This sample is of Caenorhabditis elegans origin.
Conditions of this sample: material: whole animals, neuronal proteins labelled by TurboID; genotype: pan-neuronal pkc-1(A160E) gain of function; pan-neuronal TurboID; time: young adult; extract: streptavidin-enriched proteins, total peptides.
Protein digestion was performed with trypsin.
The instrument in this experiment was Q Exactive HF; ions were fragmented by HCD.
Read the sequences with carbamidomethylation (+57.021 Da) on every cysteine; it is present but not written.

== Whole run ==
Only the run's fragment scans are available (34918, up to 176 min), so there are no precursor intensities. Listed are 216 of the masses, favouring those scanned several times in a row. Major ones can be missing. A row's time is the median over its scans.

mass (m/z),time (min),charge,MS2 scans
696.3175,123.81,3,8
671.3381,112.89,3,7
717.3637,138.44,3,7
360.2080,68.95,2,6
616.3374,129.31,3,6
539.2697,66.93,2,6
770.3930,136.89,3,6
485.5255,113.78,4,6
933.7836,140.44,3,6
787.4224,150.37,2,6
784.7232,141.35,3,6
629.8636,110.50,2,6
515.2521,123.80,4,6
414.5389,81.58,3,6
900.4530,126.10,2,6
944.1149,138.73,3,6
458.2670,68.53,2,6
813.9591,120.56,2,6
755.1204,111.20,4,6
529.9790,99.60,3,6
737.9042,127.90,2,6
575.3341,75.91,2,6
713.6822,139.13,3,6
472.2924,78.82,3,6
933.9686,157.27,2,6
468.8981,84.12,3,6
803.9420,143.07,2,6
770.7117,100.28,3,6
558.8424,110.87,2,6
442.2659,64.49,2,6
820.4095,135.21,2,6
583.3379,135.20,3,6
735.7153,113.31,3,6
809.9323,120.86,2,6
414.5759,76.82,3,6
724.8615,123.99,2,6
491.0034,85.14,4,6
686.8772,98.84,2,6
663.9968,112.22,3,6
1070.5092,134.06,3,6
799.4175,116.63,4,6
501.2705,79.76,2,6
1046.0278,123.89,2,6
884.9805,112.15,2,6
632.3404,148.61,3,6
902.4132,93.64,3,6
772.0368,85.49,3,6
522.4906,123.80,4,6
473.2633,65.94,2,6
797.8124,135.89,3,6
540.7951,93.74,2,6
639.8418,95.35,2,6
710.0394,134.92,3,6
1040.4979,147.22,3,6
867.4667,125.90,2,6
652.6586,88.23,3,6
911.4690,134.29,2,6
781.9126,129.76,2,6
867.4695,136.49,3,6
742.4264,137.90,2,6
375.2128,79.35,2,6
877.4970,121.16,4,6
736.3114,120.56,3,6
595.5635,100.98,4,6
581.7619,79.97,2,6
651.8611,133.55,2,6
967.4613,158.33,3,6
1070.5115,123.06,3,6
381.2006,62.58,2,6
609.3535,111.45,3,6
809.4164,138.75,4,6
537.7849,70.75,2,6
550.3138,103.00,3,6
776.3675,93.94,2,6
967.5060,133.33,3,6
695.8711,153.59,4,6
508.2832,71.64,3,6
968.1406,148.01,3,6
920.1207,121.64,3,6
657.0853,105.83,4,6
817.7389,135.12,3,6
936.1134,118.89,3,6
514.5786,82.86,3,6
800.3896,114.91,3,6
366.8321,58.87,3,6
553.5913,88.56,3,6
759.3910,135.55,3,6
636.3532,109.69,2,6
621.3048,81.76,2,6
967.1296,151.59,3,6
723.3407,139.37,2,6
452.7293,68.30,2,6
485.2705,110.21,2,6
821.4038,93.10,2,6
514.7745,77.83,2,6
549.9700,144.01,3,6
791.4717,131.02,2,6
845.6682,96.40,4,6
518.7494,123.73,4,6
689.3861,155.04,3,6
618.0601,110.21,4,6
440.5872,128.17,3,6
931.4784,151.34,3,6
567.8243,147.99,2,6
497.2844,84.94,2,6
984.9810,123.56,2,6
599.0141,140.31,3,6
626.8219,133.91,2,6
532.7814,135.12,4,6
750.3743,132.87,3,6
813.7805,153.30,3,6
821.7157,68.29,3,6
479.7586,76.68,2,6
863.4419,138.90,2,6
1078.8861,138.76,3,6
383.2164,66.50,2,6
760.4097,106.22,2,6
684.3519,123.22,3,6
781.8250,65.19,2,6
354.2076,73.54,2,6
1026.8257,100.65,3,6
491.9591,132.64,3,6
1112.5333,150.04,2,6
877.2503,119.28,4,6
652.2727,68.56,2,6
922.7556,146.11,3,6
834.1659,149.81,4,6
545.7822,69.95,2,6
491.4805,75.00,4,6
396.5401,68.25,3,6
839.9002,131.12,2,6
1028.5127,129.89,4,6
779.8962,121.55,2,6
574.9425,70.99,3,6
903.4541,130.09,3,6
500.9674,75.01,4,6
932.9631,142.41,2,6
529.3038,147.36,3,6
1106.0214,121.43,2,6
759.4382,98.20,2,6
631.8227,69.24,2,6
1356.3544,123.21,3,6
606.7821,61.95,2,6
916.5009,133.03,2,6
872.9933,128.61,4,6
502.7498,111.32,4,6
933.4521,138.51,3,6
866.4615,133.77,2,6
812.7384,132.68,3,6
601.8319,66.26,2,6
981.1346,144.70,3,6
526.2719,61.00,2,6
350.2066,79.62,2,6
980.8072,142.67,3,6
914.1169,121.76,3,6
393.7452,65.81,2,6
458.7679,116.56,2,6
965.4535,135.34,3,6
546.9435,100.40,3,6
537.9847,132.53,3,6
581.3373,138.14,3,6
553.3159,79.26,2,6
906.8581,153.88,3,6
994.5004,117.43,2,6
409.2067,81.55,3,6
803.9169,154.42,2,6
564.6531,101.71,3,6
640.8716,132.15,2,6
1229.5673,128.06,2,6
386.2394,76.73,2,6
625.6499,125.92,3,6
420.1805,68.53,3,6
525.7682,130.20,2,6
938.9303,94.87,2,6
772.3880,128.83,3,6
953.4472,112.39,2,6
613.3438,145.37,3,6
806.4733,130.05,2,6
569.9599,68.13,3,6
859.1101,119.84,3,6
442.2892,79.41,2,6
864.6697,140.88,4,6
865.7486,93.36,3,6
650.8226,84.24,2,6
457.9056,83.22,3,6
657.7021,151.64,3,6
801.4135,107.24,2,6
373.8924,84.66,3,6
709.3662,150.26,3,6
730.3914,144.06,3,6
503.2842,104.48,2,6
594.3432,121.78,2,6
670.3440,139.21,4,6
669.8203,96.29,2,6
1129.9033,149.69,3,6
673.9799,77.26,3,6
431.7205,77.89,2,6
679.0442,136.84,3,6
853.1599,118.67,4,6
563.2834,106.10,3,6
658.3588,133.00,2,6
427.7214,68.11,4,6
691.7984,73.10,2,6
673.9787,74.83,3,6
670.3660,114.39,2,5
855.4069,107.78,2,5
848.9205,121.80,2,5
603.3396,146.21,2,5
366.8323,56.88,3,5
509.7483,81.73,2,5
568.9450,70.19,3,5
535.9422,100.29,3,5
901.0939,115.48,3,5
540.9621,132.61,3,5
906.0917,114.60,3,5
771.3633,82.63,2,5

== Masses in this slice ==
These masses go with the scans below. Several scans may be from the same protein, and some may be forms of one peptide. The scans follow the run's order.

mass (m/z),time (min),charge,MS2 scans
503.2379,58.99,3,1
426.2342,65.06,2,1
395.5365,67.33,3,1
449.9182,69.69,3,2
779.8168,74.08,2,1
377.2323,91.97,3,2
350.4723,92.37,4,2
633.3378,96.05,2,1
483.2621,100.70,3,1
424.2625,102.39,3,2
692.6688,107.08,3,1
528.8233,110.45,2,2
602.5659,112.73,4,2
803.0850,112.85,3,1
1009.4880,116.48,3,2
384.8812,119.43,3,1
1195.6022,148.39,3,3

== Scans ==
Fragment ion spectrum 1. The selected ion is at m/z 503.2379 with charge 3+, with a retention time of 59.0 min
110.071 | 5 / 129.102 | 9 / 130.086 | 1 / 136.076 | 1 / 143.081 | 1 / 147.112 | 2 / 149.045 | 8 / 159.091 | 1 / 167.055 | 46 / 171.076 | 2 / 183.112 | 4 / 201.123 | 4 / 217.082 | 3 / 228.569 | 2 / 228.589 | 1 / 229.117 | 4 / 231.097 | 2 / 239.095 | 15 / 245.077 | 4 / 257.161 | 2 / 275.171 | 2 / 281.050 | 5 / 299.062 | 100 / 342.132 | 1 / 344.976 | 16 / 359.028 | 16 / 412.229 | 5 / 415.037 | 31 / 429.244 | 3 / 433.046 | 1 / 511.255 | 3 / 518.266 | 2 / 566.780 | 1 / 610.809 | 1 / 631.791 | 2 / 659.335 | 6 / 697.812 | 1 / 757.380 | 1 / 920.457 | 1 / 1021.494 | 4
Leading candidate: LDEETEELHHQK
Match confidence: 90%
Also possible: n/a
From: HTH cro/C1-type domain-containing protein (mbf-1, Q9XTV4)
Labelled peaks: {"y1-H2O": 129.102, "Imm-H": 110.071, "y3": 412.229, "b2": 229.117, "a2": 201.123, "y8": 1021.494, "y8++": 511.255, "y2-H2O": 257.161, "y2": 275.171, "y1": 147.112, "y10-NH3++": 631.791, "y1-NH3": 130.086, "y11++": 697.812, "y7": 920.457}

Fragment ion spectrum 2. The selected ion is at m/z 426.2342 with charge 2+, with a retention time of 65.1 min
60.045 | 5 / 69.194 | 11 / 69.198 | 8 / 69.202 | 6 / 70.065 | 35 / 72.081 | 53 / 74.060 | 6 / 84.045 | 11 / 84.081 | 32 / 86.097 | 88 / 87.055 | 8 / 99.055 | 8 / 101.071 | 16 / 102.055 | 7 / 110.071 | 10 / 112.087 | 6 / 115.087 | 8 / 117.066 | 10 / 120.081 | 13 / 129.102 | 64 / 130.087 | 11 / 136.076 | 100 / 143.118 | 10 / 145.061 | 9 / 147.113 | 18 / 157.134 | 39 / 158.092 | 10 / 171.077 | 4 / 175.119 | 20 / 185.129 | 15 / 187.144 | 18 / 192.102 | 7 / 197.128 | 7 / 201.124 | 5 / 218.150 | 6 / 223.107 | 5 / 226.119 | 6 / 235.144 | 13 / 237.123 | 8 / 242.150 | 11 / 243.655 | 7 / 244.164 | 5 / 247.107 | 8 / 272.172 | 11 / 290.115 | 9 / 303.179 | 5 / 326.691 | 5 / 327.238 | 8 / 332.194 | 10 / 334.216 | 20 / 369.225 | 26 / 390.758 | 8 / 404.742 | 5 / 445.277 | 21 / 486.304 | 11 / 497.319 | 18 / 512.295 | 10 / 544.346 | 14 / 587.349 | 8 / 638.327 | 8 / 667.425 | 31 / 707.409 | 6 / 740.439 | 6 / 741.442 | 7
Leading candidate: GSYVINAK
Match confidence: 95%
Also possible: n/a
From: Multifunctional protein pyr-1 (pyr-1, Q18990)
Labelled peaks: {"Imm-Y": 136.076, "Imm-L/I": 86.097, "y1-H2O": 129.102, "Imm-V": 72.081, "Imm-K-NH3": 84.081, "y4": 445.277, "y1": 147.113, "y5": 544.346, "y1-NH3": 130.087, "a2": 117.066, "y3": 332.194, "b2": 145.061, "b3-H2O": 290.115, "Imm-N": 87.055, "y2": 218.150, "y6": 707.409, "Imm-S": 60.045, "y2-NH3": 201.124}

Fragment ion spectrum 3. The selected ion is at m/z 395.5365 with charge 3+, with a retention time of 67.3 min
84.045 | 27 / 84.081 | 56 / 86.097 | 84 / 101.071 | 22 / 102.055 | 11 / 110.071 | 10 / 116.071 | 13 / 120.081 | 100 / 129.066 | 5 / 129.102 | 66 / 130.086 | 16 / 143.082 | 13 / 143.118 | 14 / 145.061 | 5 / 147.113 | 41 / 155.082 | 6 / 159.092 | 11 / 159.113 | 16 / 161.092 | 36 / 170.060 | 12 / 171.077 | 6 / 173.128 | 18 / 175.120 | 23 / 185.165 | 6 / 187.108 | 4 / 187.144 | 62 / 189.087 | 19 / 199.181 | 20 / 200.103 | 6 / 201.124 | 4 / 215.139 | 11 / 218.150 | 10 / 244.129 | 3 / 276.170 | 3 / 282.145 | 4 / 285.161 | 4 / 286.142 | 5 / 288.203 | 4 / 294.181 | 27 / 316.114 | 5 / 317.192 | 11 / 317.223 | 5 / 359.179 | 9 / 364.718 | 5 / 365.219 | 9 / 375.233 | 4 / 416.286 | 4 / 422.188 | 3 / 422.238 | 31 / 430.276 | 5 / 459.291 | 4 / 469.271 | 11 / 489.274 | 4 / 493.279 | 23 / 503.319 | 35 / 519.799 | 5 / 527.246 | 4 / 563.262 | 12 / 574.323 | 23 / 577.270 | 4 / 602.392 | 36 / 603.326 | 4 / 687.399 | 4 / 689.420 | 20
Leading candidate: FKDEATAGAFK
Match confidence: 99%
Also possible: n/a
From: Nuclear Pore complex Protein (npp-9, Q86G90)
Labelled peaks: {"Imm-F": 120.081, "y1-H2O": 129.102, "Imm-K-NH3": 84.081, "y1": 147.113, "y4": 422.238, "Imm-E-H2O": 84.045, "y2": 294.181, "y5": 493.279, "y1-NH3": 130.086, "Imm-E": 102.055, "y3": 365.219, "int. AGA": 200.103, "int. DEA": 316.114, "int. ATA": 244.129, "b2": 276.170}

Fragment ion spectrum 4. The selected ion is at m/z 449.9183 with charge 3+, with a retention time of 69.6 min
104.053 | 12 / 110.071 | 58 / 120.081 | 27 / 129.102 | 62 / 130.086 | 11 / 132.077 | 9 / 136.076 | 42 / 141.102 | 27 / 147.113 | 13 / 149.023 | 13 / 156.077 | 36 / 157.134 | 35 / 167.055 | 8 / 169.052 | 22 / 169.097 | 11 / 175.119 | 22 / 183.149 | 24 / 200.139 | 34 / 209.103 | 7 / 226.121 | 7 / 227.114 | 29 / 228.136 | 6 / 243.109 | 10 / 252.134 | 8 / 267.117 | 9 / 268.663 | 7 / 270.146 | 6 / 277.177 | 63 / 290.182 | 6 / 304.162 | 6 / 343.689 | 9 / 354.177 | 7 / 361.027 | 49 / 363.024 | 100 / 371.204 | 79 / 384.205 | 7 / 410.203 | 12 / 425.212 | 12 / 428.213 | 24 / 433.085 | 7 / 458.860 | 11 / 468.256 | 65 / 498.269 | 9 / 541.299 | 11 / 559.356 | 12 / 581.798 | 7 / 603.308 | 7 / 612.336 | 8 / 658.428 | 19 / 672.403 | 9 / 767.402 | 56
Leading candidate: AKGNPIPATSAIAH
Match confidence: 99%
Also possible: n/a
From: Probable S-adenosylmethionine synthase 1 (sams-1, O17680)
Labelled peaks: {"b4": 371.204, "b5": 468.256, "Imm-H": 110.071, "y8": 767.402, "y1": 156.077, "b2": 200.139, "y2": 227.114, "b3-H2O++": 120.081, "int. PATSA": 428.213, "int. PATSAI": 541.299, "y5": 498.269, "int. PAT-H2O": 252.134, "y2-H2O": 209.103, "b4-NH3": 354.177, "y8++": 384.205, "b5-NH3++": 226.121, "int. PAT": 270.146}

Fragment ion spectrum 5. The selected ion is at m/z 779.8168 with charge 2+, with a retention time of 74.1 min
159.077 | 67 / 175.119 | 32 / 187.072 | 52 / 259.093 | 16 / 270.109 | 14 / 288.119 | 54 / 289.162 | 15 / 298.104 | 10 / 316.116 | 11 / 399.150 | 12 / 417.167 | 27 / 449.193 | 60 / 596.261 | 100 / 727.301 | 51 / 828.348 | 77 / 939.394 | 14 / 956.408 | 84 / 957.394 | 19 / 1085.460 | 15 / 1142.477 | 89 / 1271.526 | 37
Leading candidate: TGEEGEQTMFCNR
Match confidence: 99%
Also possible: n/a
From: Nuclear Pore complex Protein (npp-9, Q86G90)
Labelled peaks: {"y4": 596.261, "y9": 1142.477, "y7": 956.408, "y6": 828.348, "b2": 159.077, "y3": 449.193, "b3": 288.119, "int. GE": 187.072, "y5": 727.301, "y10": 1271.526, "y1": 175.119, "int. EE": 259.093, "y8": 1085.460, "y2": 289.162, "b3-H2O": 270.109, "b4-H2O": 399.150, "int. GEE": 316.116, "int. GEE-H2O": 298.104}

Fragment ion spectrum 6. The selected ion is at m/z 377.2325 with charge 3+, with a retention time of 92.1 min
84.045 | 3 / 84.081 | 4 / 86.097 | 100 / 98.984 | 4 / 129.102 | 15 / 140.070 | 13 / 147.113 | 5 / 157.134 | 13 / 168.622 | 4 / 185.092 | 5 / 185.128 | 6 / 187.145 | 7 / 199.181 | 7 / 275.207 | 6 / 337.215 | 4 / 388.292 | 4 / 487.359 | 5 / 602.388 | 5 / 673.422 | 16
Leading candidate: ETILADVIKK
Match confidence: 99%
Also possible: n/a
From: Probable S-adenosylmethionine synthase 1 (sams-1, O17680)
Labelled peaks: {"Imm-L/I": 86.097, "y6": 673.422, "y1-H2O": 129.102, "int. LA-CO": 157.134, "y2": 275.207, "int. LA": 185.128, "y1": 147.113, "y5": 602.388, "y4": 487.359, "Imm-K-NH3": 84.081, "y6++": 337.215, "y3": 388.292, "Imm-E-H2O": 84.045}

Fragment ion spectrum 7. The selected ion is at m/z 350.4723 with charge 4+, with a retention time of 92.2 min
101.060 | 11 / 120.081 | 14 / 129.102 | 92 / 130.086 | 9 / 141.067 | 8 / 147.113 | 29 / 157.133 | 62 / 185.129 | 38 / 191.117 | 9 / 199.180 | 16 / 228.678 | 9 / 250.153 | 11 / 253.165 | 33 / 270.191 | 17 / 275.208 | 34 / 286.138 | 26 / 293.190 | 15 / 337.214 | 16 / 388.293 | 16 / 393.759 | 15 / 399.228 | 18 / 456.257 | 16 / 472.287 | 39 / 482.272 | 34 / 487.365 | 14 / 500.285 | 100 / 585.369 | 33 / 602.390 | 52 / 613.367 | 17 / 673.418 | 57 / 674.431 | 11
Against scan 6, the neutral mass is about 269.18 Da heavier. Shared peaks include scan 6's y1, y2, y3, y4, y5, y6 and y6++.
Leading candidate: LRETILADVIKK
Match confidence: 99%
Also possible: n/a
From: Probable S-adenosylmethionine synthase 1 (sams-1, O17680)
Labelled peaks: {"b4": 500.285, "y1-H2O": 129.102, "int. LA-CO": 157.133, "y6": 673.418, "y5": 602.390, "a4": 472.287, "int. LA": 185.129, "y2": 275.208, "b4-H2O": 482.272, "y5-NH3": 585.369, "b2-NH3": 253.165, "y1": 147.113, "int. ADV": 286.138, "b3": 399.228, "b2": 270.191, "b5": 613.367, "y3": 388.293, "y6++": 337.214, "y7++": 393.759, "y4": 487.365, "y1-NH3": 130.086, "b3-H2O++": 191.117}

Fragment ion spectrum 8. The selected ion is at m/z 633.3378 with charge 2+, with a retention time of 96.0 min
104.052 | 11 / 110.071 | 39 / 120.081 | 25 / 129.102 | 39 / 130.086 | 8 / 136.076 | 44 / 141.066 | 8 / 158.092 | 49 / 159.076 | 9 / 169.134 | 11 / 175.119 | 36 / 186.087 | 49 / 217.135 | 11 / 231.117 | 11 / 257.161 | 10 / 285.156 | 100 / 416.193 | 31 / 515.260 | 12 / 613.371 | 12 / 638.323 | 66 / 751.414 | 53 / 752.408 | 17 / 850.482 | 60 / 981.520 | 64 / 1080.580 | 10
Leading candidate: NAVMVLGSGVYR
Match confidence: 99%
Also possible: n/a
From: Multifunctional protein pyr-1 (pyr-1, Q18990)
Labelled peaks: {"b3": 285.156, "y6": 638.323, "y9": 981.520, "y8": 850.482, "y7": 751.414, "b2": 186.087, "a2": 158.092, "Imm-Y": 136.076, "y1": 175.119, "b4": 416.193, "b5": 515.260, "int. VM": 231.117, "Imm-M": 104.052, "y10": 1080.580, "a3": 257.161}

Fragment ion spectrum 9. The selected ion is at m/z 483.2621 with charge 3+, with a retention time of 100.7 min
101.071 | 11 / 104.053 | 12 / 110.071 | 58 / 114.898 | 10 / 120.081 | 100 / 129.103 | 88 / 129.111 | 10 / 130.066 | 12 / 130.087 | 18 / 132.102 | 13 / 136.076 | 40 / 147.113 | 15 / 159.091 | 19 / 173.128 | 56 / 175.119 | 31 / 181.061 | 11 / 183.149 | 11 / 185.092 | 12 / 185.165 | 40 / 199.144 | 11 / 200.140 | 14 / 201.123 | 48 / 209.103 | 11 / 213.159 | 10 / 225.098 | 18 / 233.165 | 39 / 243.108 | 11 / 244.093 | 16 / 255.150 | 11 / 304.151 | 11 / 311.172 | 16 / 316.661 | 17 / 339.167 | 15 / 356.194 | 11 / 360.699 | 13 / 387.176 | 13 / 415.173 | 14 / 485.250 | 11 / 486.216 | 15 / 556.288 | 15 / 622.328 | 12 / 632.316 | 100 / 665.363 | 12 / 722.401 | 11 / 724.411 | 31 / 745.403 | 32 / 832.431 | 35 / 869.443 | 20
Leading candidate: QNIFISIGGYHAK
Match confidence: 99%
Also possible: n/a
From: Multifunctional protein pyr-1 (pyr-1, Q18990)
Labelled peaks: {"Imm-F": 120.081, "y6": 632.316, "y1-H2O": 129.103, "Imm-H": 110.071, "y2-NH3": 201.123, "Imm-Y": 136.076, "y8": 832.431, "y7": 745.403, "y1-NH3": 130.087, "b2-H2O": 225.098, "y6++": 316.661, "b3-NH3": 339.167, "y1": 147.113, "y2-H2O": 200.140, "int. GGYH": 415.173, "a1": 101.071, "int. HA": 209.103, "b2": 243.108, "b4-H2O": 485.250, "b3": 356.194}

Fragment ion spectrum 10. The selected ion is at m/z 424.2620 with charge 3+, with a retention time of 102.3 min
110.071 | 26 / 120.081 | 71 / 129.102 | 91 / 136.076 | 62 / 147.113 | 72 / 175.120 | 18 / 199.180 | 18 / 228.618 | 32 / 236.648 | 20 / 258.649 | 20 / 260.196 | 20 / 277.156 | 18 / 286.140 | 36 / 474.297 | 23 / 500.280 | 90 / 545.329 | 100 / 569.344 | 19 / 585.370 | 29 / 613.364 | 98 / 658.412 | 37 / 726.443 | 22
Compared with scan 7, the neutral mass is about 128.10 Da lighter. Recurring here: that scan's b4, b5 and y1. Moved by the same mass: scan 7's y3 to 260.196 (y2 here), y5 to 474.297 (y4 here), y6 to 545.329 (y5 here).
Leading candidate: LRETILADVIK
Match confidence: 99%
Also possible: n/a
From: Probable S-adenosylmethionine synthase 1 (sams-1, O17680)
Labelled peaks: {"y5": 545.329, "b5": 613.364, "y1-H2O": 129.102, "b4": 500.280, "y1": 147.113, "y6": 658.412, "int. ADV": 286.140, "a5": 585.370, "y4": 474.297, "b6": 726.443, "y2": 260.196}

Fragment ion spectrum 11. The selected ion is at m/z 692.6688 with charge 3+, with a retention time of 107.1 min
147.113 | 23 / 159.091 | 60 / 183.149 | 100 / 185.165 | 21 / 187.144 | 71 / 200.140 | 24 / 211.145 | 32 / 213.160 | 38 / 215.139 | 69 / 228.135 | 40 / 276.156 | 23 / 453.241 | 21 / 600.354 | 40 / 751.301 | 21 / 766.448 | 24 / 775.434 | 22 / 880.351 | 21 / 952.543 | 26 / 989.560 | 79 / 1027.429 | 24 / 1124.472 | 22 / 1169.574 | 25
Leading candidate: INVKPVDWPFEEGSSDEK
Match confidence: 90%
Also possible: n/a
From: Multifunctional protein pyr-1 (pyr-1, Q18990)
Labelled peaks: {"Imm-W": 159.091, "b2": 228.135, "b8": 952.543, "b7": 766.448, "y9": 1027.429, "a2": 200.140, "y1": 147.113, "y2": 276.156, "y10": 1124.472, "y8": 880.351, "y7": 751.301}

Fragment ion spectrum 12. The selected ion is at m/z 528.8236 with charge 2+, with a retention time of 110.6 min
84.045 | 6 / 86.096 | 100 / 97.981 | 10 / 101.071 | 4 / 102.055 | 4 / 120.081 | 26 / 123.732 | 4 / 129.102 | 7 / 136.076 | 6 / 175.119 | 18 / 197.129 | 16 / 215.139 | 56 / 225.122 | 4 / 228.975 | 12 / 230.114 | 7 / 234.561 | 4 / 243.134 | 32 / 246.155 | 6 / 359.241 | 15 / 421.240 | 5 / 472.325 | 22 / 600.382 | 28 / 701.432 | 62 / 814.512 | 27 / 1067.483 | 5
Leading candidate: ELITQILAR
Match confidence: 99%
Also possible: n/a
From: AP complex subunit sigma (aps-1, O16369)
Labelled peaks: {"Imm-L/I": 86.096, "y6": 701.432, "a2": 215.139, "b2": 243.134, "y5": 600.382, "y7": 814.512, "y4": 472.325, "y1": 175.119, "y3": 359.241, "int. TQ": 230.114, "y2": 246.155, "Imm-E-H2O": 84.045, "Imm-Q": 101.071, "b2-H2O": 225.122, "a1": 102.055}

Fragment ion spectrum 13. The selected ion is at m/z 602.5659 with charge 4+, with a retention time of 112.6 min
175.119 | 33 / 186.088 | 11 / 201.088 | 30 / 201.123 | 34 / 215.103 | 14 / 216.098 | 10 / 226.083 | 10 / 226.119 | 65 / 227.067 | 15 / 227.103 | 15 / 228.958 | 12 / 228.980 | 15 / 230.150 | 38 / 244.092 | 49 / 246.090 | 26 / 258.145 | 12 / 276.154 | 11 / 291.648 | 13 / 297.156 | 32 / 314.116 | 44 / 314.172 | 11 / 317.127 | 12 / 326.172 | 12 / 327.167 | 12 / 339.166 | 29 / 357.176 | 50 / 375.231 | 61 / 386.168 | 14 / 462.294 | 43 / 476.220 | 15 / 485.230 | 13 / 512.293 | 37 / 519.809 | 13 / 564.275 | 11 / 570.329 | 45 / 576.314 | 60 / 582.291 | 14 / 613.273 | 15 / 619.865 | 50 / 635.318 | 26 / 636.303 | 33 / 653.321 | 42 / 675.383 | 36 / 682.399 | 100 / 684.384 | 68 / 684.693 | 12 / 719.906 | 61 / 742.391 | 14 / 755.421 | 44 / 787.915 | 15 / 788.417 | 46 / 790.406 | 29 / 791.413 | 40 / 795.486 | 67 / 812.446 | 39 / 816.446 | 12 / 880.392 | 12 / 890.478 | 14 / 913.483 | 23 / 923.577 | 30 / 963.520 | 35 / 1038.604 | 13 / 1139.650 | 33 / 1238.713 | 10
Leading candidate: QDLPQAMNAAEVTDKLGLHSLR
Match confidence: 99%
Also possible: n/a
From: ADP-ribosylation factor 1-like 2 (arf-1, Q10943)
Labelled peaks: {"y6": 682.399, "y12++": 684.384, "y7": 795.486, "int. PQ": 226.119, "y3": 375.231, "y13++": 719.906, "y11++": 619.865, "b3": 357.176, "b2": 244.092, "y10++": 570.329, "y14++": 755.421, "y8++": 462.294, "b6": 653.321, "y15++": 812.446, "y4": 512.293, "y12-H2O++": 675.383, "int. VT": 201.123, "y1": 175.119, "y10": 1139.650, "b6-NH3": 636.303, "int. PQA": 297.156, "y8": 923.577, "int. AE": 201.088, "b3-H2O": 339.166, "int. MN": 246.090, "b6-H2O": 635.318, "y17++": 913.483, "b2-NH3": 227.067, "int. PQAMNA": 613.273, "int. NAAE": 386.168, "b5": 582.291, "y9": 1038.604, "y9++": 519.809, "int. AMN": 317.127, "b8-H2O": 880.392, "int. DLP": 326.172, "b5-H2O": 564.275, "int. NA": 186.088, "y11": 1238.713, "b2-H2O": 226.083, "a2": 216.098}

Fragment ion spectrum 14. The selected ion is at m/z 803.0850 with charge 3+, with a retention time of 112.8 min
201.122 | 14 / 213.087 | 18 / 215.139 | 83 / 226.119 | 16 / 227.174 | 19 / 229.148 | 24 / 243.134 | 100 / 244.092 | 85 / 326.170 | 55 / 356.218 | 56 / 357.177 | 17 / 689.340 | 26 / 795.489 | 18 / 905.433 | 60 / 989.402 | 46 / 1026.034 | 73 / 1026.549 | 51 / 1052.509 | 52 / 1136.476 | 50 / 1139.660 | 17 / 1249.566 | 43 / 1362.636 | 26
Same neutral mass as scan 13, at another charge and at about the same time. Recurring here: that scan's b2, b3, y7 and y10.
Leading candidate: QDLPQAMNAAEVTDKLGLHSLR
Match confidence: 60%
Also possible: n/a
From: ADP-ribosylation factor 1-like 2 (arf-1, Q10943), if the peptide is right
Labelled peaks: {"b2": 244.092, "y19++": 1026.034, "int. DLP": 326.170, "y7": 795.489, "y10": 1139.660, "b3": 357.177}

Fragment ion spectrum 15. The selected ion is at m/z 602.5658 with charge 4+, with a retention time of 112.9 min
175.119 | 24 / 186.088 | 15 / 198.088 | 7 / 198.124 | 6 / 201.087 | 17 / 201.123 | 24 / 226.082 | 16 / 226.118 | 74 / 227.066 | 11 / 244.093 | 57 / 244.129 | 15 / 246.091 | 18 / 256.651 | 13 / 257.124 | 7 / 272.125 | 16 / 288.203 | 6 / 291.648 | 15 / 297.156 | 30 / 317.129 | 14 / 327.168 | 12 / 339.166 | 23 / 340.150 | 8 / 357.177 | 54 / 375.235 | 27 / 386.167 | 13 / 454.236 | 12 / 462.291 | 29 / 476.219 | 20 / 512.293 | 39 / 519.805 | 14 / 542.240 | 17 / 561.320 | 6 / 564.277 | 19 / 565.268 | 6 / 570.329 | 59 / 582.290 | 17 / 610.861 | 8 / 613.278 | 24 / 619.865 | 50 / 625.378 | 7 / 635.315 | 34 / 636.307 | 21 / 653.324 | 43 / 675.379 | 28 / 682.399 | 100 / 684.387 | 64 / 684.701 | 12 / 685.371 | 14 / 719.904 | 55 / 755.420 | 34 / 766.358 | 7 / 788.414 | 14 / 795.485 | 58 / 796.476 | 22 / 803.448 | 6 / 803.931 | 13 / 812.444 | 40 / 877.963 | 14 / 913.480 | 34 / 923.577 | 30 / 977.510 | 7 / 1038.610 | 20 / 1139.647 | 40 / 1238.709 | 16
The same precursor as scan 13 and at about the same time. Shared peaks include scan 13's y10++, y11, y11++, y12++, y13++, y14++, y15++ and y17++.
Leading candidate: QDLPQAMNAAEVTDKLGLHSLR
Match confidence: 99%
Also possible: n/a
From: ADP-ribosylation factor 1-like 2 (arf-1, Q10943)
Labelled peaks: {"y6": 682.399, "int. PQ": 226.118, "y12++": 684.387, "y10++": 570.329, "y7": 795.485, "b2": 244.093, "y13++": 719.904, "b3": 357.177, "y11++": 619.865, "b6": 653.324, "y15++": 812.444, "y10": 1139.647, "y4": 512.293, "b6-H2O": 635.315, "y14++": 755.420, "y17++": 913.480, "int. PQA": 297.156, "y8": 923.577, "y8++": 462.291, "y12-H2O++": 675.379, "y3": 375.235, "int. PQAMNA": 613.278, "y1": 175.119, "int. VT": 201.123, "b3-H2O": 339.166, "y9": 1038.610, "b5-H2O": 564.277, "int. MN": 246.091, "int. PQAMN": 542.240, "b5": 582.290, "int. AE": 201.087, "int. AAE": 272.125, "y11": 1238.709, "b2-H2O": 226.082, "int. NA": 186.088, "int. DK": 244.129, "y9++": 519.805, "int. AMN": 317.129, "y16++": 877.963, "int. NAAE": 386.167, "y15-NH3++": 803.931, "y4++": 256.651, "b2-NH3": 227.066, "b3-NH3": 340.150, "y11-H2O++": 610.861, "y5": 625.378, "y18++": 977.510, "int. NAA": 257.124, "b7-H2O": 766.358, "int. PQ-CO": 198.124, "y2": 288.203, "y10-H2O++": 561.320}

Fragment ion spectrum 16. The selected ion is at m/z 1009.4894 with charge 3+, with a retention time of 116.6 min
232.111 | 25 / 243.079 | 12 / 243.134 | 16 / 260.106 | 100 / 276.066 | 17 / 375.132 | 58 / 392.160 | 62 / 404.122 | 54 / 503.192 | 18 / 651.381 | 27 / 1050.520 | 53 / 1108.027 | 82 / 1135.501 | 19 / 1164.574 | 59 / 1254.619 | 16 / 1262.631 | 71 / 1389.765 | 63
Leading candidate: VCDQPVIN[Deamidated]GGDGTGEHPTQALLDVYTIR
Match confidence: 90%
Also possible: n/a
From: Multifunctional protein pyr-1 (pyr-1, Q18990)
Labelled peaks: {"b2": 260.106, "y21++": 1108.027, "y24++": 1262.631, "y12": 1389.765, "y22++": 1164.574, "b3": 375.132, "int. CDQ": 404.122, "y20++": 1050.520, "y5": 651.381, "a2": 232.111, "b4": 503.192, "int. CD": 276.066}

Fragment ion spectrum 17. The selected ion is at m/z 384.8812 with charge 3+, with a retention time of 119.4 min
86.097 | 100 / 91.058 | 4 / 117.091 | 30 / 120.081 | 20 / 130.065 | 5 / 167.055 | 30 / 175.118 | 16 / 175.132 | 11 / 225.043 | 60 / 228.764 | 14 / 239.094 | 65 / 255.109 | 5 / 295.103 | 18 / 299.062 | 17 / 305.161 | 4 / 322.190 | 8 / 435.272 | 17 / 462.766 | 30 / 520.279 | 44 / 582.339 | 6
Leading candidate: IDRWFLFR
Match confidence: 99%
Also possible: n/a
From: Multifunctional protein pyr-1 (pyr-1, Q18990)
Labelled peaks: {"Imm-L/I": 86.097, "y7++": 520.279, "y6++": 462.766, "Imm-F": 120.081, "y3": 435.272, "y1": 175.118, "y2": 322.190, "y4": 582.339, "y2-NH3": 305.161}

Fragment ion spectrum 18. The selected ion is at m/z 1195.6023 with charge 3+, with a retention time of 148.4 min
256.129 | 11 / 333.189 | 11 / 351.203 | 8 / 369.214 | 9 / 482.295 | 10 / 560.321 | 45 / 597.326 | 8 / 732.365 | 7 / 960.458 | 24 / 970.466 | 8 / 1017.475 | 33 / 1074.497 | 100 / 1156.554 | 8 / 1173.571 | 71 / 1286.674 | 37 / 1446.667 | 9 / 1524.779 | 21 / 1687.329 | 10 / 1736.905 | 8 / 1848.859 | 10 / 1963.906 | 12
Leading candidate: VIPASLLDESTVFHINPCGTFIVGGPMGDAGVTGR
Match confidence: 90%
Also possible: n/a
From: Probable S-adenosylmethionine synthase 1 (sams-1, O17680)
Labelled peaks: {"y12": 1074.497, "y13": 1173.571, "y6": 560.321, "y14": 1286.674, "y11": 1017.475, "y10": 960.458, "int. PAS": 256.129, "y3": 333.189, "y19": 1848.859, "int. PASLL": 482.295, "int. IPAS": 369.214, "y13-NH3": 1156.554, "b16": 1736.905, "int. PASLLD": 597.326, "y8": 732.365}

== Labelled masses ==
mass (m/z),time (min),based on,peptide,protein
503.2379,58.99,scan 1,LDEETEELHHQK,mbf-1
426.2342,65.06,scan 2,GSYVINAK,pyr-1
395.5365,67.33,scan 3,FKDEATAGAFK,npp-9
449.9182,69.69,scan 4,AKGNPIPATSAIAH,sams-1
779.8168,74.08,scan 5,TGEEGEQTMFCNR,npp-9
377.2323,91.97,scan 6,ETILADVIKK,sams-1
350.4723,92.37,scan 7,LRETILADVIKK,sams-1
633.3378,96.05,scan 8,NAVMVLGSGVYR,pyr-1
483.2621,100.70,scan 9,QNIFISIGGYHAK,pyr-1
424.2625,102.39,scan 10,LRETILADVIK,sams-1
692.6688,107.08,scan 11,INVKPVDWPFEEGSSDEK,pyr-1
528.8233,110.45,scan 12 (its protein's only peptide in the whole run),ELITQILAR,aps-1 (rests on one peptide)
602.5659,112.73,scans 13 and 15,QDLPQAMNAAEVTDKLGLHSLR,arf-1
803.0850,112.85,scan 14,QDLPQAMNAAEVTDKLGLHSLR (uncertain),"arf-1, if the peptide is right"
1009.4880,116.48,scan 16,VCDQPVIN[Deamidated]GGDGTGEHPTQALLDVYTIR,pyr-1
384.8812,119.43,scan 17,IDRWFLFR,pyr-1
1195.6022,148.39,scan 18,VIPASLLDESTVFHINPCGTFIVGGPMGDAGVTGR,sams-1

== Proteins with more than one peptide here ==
- Scans 2, 8, 9, 11, 16 and 17: 6 peptides of Multifunctional protein pyr-1 (pyr-1, Q18990). These scans cover residues 833-840, 935-946, 1323-1335, 1367-1384, 1991-2018 and 2120-2127 of its 2198 residues.
- Scans 3 and 5: 2 peptides of Nuclear Pore complex Protein (npp-9, Q86G90). These scans cover residues 269-281 and 864-874 of its 884 residues.
- Scans 4, 6, 7, 10 and 18: 5 peptides of Probable S-adenosylmethionine synthase 1 (sams-1, O17680). These scans cover residues 205-251 and 390-403 of its 403 residues.